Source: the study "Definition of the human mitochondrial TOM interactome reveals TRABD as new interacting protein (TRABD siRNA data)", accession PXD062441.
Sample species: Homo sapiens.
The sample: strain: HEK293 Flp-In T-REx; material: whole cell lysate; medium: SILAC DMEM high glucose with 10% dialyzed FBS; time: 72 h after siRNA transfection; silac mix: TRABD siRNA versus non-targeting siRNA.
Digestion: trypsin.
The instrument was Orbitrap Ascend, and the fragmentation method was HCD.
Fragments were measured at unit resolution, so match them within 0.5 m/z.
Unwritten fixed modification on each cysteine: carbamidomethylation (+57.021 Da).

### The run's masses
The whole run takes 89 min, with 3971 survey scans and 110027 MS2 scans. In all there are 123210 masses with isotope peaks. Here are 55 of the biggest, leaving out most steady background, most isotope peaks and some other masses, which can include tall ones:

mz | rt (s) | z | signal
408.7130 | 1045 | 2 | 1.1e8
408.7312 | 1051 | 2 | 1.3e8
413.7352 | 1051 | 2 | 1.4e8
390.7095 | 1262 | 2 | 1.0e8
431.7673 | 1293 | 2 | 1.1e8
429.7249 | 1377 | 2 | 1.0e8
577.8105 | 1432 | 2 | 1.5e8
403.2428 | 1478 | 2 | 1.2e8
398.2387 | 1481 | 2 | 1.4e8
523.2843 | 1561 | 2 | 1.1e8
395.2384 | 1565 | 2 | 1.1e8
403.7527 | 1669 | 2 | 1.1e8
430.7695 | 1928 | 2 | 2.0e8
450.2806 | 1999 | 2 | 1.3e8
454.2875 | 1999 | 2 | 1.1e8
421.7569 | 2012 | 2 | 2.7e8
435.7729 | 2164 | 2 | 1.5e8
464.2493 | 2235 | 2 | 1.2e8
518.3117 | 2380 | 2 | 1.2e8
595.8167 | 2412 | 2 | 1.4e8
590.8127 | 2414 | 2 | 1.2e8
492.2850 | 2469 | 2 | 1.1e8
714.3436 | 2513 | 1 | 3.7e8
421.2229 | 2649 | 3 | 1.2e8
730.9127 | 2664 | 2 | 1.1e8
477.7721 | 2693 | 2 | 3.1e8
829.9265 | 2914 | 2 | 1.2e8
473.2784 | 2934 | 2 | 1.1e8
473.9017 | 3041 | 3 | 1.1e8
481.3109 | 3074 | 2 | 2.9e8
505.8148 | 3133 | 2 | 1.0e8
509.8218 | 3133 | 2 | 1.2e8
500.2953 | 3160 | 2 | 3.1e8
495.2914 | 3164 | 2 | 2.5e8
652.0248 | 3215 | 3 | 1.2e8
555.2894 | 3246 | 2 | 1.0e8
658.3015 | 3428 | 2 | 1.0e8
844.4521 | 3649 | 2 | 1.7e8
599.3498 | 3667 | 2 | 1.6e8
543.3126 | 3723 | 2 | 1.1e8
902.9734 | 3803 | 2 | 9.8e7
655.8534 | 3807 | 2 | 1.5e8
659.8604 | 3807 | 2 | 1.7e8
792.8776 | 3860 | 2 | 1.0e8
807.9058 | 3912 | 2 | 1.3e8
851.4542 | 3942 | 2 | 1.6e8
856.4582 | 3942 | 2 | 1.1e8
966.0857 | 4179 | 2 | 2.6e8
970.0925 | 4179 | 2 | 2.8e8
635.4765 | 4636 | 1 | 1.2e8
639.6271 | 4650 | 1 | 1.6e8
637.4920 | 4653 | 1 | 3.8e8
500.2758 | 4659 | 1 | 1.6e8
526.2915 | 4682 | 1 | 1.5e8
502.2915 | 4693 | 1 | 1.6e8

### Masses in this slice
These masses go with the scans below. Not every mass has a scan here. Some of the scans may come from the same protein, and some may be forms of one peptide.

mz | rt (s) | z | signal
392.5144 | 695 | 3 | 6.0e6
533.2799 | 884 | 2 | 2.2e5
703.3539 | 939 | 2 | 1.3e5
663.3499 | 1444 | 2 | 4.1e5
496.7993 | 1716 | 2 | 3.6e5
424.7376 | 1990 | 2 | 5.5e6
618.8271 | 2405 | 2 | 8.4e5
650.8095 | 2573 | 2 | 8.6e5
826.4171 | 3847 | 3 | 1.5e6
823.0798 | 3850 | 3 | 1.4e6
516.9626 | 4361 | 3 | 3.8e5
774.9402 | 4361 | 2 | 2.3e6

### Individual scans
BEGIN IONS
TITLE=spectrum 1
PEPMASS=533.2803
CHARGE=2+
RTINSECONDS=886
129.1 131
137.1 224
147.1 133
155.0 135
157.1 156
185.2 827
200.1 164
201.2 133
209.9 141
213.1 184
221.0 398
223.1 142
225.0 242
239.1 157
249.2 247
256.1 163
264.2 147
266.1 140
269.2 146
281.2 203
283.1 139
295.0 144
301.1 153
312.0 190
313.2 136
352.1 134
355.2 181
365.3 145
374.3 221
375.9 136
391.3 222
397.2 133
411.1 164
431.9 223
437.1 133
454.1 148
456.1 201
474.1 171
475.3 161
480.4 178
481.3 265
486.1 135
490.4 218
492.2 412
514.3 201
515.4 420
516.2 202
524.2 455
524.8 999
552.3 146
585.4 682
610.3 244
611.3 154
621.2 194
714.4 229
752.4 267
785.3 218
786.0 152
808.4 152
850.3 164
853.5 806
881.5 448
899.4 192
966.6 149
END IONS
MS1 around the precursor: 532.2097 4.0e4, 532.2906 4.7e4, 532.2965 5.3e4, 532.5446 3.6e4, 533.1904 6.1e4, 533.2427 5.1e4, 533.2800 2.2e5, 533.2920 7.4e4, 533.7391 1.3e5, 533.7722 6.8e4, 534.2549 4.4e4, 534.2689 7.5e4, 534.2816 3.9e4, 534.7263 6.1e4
Candidate: NR(+10)AEASLER(+10)
Assignment confidence: 99%
From: SUMO-activating enzyme subunit 1 (SAE1, Q9UBE0)
Fragment ions: [(185.2, "y1"), (264.2, "b2-NH3"), (281.2, "b2"), (352.1, "b3"), (481.3, "b4"), (514.3, "y4"), (524.2, "prec-H2O++"), (552.3, "b5"), (585.4, "y5"), (621.2, "b6-H2O"), (714.4, "y6"), (752.4, "b7"), (785.3, "y7"), (881.5, "b8")]

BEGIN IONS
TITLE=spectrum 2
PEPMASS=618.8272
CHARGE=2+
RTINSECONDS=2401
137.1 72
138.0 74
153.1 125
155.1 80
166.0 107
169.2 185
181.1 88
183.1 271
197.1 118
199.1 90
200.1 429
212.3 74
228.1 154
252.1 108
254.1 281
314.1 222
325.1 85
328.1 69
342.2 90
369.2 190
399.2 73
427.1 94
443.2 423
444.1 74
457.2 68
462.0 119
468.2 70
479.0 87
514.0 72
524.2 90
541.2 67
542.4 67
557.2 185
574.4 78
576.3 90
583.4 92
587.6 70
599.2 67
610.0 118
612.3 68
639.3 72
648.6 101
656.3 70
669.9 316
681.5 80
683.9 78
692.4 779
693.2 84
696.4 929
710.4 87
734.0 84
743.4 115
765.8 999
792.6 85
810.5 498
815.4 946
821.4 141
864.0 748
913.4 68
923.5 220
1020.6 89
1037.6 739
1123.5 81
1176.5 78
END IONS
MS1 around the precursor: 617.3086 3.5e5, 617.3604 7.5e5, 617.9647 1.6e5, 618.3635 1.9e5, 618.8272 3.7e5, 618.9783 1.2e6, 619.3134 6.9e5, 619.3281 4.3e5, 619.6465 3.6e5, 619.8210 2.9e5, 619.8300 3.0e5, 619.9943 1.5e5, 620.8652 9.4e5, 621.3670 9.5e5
Candidate: AQNLNPMVDVK(+8)
Assignment confidence: 99%
From: SUMO-activating enzyme subunit 1 (SAE1, Q9UBE0)
Fragment ions: [(137.1, "y1-H2O"), (155.1, "y1"), (183.1, "b2-NH3"), (200.1, "b2"), (254.1, "y2"), (314.1, "b3"), (369.2, "y3"), (399.2, "a4"), (427.1, "b4"), (468.2, "y4"), (524.2, "b5-NH3"), (541.2, "b5"), (574.4, "y10-H2O++"), (583.4, "y10++"), (599.2, "y5"), (610.0, "prec-H2O++"), (696.4, "y6"), (810.5, "y7"), (923.5, "y8"), (1020.6, "y9-NH3"), (1037.6, "y9")]

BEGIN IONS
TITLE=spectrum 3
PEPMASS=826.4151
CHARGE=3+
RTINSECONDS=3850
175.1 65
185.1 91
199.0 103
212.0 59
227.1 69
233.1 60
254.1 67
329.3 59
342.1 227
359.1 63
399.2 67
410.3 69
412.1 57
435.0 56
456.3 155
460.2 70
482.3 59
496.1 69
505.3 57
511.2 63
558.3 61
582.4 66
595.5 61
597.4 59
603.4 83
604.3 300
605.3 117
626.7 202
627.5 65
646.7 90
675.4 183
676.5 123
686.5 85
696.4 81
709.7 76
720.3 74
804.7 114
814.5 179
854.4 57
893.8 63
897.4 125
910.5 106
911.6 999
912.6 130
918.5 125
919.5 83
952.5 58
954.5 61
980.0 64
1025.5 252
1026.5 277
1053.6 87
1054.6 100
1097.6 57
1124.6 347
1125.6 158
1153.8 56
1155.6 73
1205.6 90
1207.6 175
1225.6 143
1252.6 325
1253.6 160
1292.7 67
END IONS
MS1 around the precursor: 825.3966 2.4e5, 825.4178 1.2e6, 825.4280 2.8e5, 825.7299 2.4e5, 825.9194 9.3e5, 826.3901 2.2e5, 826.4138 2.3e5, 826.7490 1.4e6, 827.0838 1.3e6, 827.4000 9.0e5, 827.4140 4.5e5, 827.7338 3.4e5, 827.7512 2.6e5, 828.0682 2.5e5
Candidate: GLTMLDHEQVTPEDPGAQFLIR(+10)
Assignment confidence: 99%
From: SUMO-activating enzyme subunit 1 (SAE1, Q9UBE0)
Fragment ions: [(185.1, "y1"), (254.1, "b3-H2O"), (456.3, "y8++"), (558.3, "y4"), (603.4, "a6"), (604.3, "b11-H2O++"), (626.7, "y11++"), (686.5, "y5"), (814.5, "y7"), (897.4, "b8"), (911.6, "y8"), (912.6, "y8 isotope"), (1025.5, "b9"), (1026.5, "y9"), (1124.6, "b10"), (1125.6, "b10 isotope"), (1155.6, "y10"), (1207.6, "b11-H2O"), (1225.6, "b11"), (1252.6, "y11"), (1253.6, "y11 isotope")]

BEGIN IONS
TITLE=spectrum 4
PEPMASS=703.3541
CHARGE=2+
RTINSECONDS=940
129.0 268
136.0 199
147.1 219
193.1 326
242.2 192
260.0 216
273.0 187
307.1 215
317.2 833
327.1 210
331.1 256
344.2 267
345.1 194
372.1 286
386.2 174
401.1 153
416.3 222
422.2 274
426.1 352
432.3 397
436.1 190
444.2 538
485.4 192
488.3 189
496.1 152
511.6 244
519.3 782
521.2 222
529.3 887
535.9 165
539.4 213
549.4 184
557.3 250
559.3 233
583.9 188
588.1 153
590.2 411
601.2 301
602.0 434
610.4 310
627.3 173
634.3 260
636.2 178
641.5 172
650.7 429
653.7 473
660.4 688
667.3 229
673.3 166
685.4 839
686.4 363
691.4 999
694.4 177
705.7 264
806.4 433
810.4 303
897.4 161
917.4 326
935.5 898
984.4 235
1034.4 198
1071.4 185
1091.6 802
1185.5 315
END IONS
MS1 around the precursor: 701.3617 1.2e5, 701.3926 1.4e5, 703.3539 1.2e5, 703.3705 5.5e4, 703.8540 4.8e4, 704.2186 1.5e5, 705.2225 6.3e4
Candidate: VSQGVEDGPDTK(+8)R(+10)
Assignment confidence: 99%
From: SUMO-activating enzyme subunit 1 (SAE1, Q9UBE0)
Fragment ions: [(344.2, "a4"), (372.1, "b4"), (422.2, "y3"), (610.4, "y11++"), (634.3, "y5"), (653.7, "y12++"), (691.4, "y6"), (694.4, "prec-H2O++"), (806.4, "y7"), (935.5, "y8"), (984.4, "b10"), (1034.4, "y9"), (1091.6, "y10")]

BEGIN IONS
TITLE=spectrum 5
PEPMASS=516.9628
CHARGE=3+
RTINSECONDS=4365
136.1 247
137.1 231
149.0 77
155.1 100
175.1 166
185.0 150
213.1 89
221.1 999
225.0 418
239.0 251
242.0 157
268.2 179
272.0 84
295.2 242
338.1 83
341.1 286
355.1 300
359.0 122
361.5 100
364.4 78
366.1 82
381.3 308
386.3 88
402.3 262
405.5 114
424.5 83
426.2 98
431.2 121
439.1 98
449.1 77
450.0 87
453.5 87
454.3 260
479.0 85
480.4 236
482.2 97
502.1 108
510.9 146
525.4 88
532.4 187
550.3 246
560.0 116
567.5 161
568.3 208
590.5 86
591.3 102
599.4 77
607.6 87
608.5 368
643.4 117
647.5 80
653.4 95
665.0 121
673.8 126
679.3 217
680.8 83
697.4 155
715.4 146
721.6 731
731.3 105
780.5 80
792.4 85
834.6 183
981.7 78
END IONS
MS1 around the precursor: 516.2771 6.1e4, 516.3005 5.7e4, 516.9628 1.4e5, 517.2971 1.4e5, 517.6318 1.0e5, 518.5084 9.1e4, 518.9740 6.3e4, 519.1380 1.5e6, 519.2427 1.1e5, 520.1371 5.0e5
Candidate: TTSDYFLLQVLLK(+8)
Assignment confidence: 99%
From: SUMO-activating enzyme subunit 1 (SAE1, Q9UBE0)
Fragment ions: [(136.1, "imm. Y"), (155.1, "y1"), (175.1, "a2"), (268.2, "y2"), (361.5, "y6++"), (364.4, "y3-NH3"), (381.3, "y3"), (480.4, "y4"), (550.3, "b5-H2O"), (568.3, "b5"), (608.5, "y5"), (715.4, "b6"), (721.6, "y6"), (834.6, "y7"), (981.7, "y8")]

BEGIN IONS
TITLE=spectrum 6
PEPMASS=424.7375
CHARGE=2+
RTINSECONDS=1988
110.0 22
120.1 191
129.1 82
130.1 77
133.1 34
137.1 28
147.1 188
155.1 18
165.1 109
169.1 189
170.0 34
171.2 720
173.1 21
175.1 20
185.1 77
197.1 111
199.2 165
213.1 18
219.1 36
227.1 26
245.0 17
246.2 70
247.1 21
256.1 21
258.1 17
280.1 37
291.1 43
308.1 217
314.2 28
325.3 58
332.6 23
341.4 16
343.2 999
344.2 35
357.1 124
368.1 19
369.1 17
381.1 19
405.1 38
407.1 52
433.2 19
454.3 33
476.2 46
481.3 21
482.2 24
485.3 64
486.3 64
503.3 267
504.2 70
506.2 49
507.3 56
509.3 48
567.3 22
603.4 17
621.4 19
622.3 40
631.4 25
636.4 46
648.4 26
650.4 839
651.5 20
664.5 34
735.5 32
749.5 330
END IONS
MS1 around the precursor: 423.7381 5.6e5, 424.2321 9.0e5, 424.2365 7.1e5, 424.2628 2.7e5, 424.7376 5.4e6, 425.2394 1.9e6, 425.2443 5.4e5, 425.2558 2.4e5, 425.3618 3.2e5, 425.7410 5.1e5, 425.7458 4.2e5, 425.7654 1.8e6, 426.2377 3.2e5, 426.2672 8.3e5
Candidate: VVFCPVK
Assignment confidence: 99%
From: SUMO-activating enzyme subunit 1 (SAE1, Q9UBE0)
Fragment ions: [(120.1, "imm. F"), (129.1, "y1-H2O"), (147.1, "y1"), (171.2, "a2"), (199.2, "b2"), (246.2, "y2"), (325.3, "y3-H2O"), (343.2, "y3"), (485.3, "y4-H2O"), (486.3, "y4-NH3"), (503.3, "y4"), (504.2, "y4 isotope"), (506.2, "b4"), (650.4, "y5"), (651.5, "y5 isotope"), (749.5, "y6")]

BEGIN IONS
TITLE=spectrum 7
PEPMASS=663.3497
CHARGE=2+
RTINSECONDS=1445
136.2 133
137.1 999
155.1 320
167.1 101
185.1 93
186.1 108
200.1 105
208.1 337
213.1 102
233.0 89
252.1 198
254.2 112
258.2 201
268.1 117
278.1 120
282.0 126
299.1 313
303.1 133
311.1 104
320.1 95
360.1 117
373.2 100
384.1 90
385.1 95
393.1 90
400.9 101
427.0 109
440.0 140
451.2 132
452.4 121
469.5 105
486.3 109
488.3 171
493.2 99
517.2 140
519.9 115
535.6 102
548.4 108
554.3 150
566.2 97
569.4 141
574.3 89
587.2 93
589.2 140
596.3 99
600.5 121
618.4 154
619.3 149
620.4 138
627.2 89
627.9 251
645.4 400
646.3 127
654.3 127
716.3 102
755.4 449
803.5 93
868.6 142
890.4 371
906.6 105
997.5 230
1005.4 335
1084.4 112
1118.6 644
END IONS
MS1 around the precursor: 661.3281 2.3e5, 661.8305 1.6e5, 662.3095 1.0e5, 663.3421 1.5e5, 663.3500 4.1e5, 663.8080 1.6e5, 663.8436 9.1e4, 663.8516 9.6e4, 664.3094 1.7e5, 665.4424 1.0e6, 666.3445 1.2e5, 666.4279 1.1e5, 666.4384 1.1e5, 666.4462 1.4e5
Candidate: AK(+8)LDSSETTMVK(+8)
Assignment confidence: 99%
From: SUMO-activating enzyme subunit 1 (SAE1, Q9UBE0)
Fragment ions: [(137.1, "y1-H2O"), (155.1, "y1"), (208.1, "b2"), (254.2, "y2"), (303.1, "b3-H2O"), (385.1, "y3"), (486.3, "y4"), (587.2, "y5"), (627.9, "y11++"), (654.3, "prec-H2O++"), (716.3, "y6"), (803.5, "y7"), (890.4, "y8"), (1005.4, "y9"), (1118.6, "y10")]

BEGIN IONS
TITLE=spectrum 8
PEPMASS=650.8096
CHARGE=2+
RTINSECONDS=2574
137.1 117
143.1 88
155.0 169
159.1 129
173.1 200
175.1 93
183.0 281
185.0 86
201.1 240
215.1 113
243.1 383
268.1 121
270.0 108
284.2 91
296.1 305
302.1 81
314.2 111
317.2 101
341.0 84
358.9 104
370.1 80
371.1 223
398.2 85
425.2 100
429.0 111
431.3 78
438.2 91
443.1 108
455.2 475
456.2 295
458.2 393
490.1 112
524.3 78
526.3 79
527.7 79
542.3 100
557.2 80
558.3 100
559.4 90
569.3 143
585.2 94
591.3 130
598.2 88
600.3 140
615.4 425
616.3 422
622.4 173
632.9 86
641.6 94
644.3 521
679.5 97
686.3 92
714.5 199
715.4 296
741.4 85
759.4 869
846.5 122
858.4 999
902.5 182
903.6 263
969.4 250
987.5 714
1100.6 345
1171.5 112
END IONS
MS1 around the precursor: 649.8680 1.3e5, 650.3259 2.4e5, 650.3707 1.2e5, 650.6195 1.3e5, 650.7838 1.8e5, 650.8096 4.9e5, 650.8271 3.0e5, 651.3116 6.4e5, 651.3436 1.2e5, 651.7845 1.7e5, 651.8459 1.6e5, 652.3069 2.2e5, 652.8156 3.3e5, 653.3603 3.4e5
Candidate: EALEVDWSSEK(+8)
Assignment confidence: 99%
From: SUMO-activating enzyme subunit 1 (SAE1, Q9UBE0)
Fragment ions: [(137.1, "y1-H2O"), (155.0, "y1"), (159.1, "imm. W"), (173.1, "a2"), (183.0, "b2-H2O"), (201.1, "b2"), (284.2, "y2"), (296.1, "b3-H2O"), (314.2, "b3"), (371.1, "y3"), (425.2, "b4-H2O"), (443.1, "b4"), (458.2, "y4"), (524.3, "b5-H2O"), (542.3, "b5"), (644.3, "y5"), (759.4, "y6"), (858.4, "y7"), (902.5, "a8"), (969.4, "y8-H2O"), (987.5, "y8"), (1100.6, "y9"), (1171.5, "y10")]

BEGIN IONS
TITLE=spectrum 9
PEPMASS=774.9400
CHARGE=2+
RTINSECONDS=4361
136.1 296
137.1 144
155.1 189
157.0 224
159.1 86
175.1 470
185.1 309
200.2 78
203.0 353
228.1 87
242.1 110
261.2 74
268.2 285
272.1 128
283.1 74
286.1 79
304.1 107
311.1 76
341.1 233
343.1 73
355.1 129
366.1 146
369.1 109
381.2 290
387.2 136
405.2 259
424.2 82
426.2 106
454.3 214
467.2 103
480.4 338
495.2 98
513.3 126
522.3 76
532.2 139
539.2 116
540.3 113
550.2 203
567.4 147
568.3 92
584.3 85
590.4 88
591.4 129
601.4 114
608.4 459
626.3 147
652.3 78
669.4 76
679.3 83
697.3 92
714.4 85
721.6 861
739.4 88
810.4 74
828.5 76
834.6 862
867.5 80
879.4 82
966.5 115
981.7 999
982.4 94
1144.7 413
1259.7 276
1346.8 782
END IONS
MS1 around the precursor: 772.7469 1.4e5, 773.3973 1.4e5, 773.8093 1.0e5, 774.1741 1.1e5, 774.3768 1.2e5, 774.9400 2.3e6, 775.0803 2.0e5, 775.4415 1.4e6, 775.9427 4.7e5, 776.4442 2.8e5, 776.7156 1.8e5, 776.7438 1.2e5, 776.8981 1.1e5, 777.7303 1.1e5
Same neutral mass as scan 5, in a different charge state and at about the same time. The peaks in common include that scan's y1, y2, y3, y4, y5, y6, y7 and y8.
Candidate: TTSDYFLLQVLLK(+8)
Assignment confidence: 99%
From: SUMO-activating enzyme subunit 1 (SAE1, Q9UBE0)
Fragment ions: [(136.1, "imm. Y"), (155.1, "y1"), (175.1, "a2"), (185.1, "b2-H2O"), (203.0, "b2"), (268.2, "y2"), (272.1, "b3-H2O"), (381.2, "y3"), (387.2, "b4-H2O"), (405.2, "b4"), (480.4, "y4"), (550.2, "b5-H2O"), (590.4, "y5-H2O"), (591.4, "y5-NH3"), (608.4, "y5"), (697.3, "b6-H2O"), (721.6, "y6"), (810.4, "b7-H2O"), (828.5, "b7"), (834.6, "y7"), (981.7, "y8"), (1144.7, "y9"), (1259.7, "y10"), (1346.8, "y11")]

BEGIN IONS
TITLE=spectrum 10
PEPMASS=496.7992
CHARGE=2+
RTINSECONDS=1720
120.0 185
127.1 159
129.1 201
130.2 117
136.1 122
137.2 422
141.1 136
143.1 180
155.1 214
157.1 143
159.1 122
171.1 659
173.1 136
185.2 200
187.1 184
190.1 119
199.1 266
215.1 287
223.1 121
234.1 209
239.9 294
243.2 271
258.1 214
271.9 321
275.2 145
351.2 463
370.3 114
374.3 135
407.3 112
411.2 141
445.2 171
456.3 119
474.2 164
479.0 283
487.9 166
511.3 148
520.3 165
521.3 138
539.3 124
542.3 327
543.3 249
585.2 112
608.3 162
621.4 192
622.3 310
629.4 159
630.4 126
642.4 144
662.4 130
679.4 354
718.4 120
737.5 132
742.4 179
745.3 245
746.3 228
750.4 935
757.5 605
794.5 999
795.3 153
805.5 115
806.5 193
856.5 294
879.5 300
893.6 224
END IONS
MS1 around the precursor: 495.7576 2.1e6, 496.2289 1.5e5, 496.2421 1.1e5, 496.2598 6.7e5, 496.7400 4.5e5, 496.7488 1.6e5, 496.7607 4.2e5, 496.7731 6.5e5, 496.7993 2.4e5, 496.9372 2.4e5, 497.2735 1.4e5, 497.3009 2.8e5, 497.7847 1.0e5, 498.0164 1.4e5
Candidate: K(+8)VVFCPVK(+8)
Assignment confidence: 80%
Lower-ranked matches: anything else - 20%
From: SUMO-activating enzyme subunit 1 (SAE1, Q9UBE0), if the peptide is right
Fragment ions: [(120.0, "imm. F"), (137.2, "y1-H2O"), (155.1, "y1"), (351.2, "y3"), (487.9, "prec-H2O++"), (511.3, "y4"), (642.4, "b5"), (757.5, "y6"), (856.5, "y7")]

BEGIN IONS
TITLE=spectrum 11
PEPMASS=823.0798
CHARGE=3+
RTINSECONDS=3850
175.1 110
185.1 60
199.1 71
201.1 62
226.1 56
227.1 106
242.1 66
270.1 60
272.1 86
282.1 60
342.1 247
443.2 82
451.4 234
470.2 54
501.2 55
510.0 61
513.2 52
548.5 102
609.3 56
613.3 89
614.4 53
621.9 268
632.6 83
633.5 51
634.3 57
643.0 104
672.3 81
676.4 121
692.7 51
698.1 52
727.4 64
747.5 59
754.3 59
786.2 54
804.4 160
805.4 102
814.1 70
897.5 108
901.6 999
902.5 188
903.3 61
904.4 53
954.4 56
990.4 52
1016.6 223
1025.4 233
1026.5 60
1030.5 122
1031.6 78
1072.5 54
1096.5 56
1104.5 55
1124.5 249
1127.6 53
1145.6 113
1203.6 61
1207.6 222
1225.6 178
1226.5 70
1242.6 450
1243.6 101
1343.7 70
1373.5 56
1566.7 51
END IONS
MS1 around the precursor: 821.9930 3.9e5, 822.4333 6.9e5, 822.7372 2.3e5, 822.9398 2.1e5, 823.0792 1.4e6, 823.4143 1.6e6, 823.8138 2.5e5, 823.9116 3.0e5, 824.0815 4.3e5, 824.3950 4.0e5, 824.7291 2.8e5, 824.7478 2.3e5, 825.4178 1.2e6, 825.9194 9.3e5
Relative to scan 3, the neutral mass is about 10.01 Da lighter. Shared peaks include that scan's b8, b9, b10 and b11. Moved by the same mass: that scan's y1 to 175.1, y4 to 548.5, y5 to 676.4, y7 to 804.4, y8 to 901.6.
Candidate: GLTMLDHEQVTPEDPGAQFLIR
Assignment confidence: 99%
From: SUMO-activating enzyme subunit 1 (SAE1, Q9UBE0)
Fragment ions: [(175.1, "y1"), (201.1, "y3++"), (270.1, "y2-H2O"), (272.1, "b3"), (451.4, "y8++"), (513.2, "b9++"), (548.5, "y4"), (621.9, "y11++"), (672.3, "y12++"), (676.4, "y5"), (747.5, "y6"), (804.4, "y7"), (805.4, "y7 isotope"), (897.5, "b8"), (901.6, "y8"), (902.5, "y8 isotope"), (1016.6, "y9"), (1025.4, "b9"), (1026.5, "b9 isotope"), (1096.5, "a10"), (1124.5, "b10"), (1127.6, "y10-H2O"), (1145.6, "y10"), (1207.6, "b11-H2O"), (1225.6, "b11"), (1226.5, "b11 isotope"), (1242.6, "y11"), (1243.6, "y11 isotope"), (1343.7, "y12"), (1566.7, "b14")]

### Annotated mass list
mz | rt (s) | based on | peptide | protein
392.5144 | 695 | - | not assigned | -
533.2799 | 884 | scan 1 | NR(+10)AEASLER(+10) | SAE1
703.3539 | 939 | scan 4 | VSQGVEDGPDTK(+8)R(+10) | SAE1
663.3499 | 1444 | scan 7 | AK(+8)LDSSETTMVK(+8) | SAE1
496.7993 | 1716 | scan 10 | K(+8)VVFCPVK(+8) (uncertain) | SAE1, if the peptide is right
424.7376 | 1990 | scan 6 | VVFCPVK | SAE1
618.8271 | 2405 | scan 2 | AQNLNPMVDVK(+8) | SAE1
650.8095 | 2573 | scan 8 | EALEVDWSSEK(+8) | SAE1
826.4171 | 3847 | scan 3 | GLTMLDHEQVTPEDPGAQFLIR(+10) | SAE1
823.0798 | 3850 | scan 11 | GLTMLDHEQVTPEDPGAQFLIR | SAE1
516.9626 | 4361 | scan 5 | TTSDYFLLQVLLK(+8) | SAE1
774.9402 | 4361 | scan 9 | TTSDYFLLQVLLK(+8) | SAE1

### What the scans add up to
- Scans 1, 2, 3, 4, 5, 6, 7, 8, 9 and 11: 8 peptides of SUMO-activating enzyme subunit 1 (SAE1, Q9UBE0). These scans cover residues 62-83, 90-109, 184-208, 211-228 and 236-248 of its 346 residues. Scan 10 may belong here too.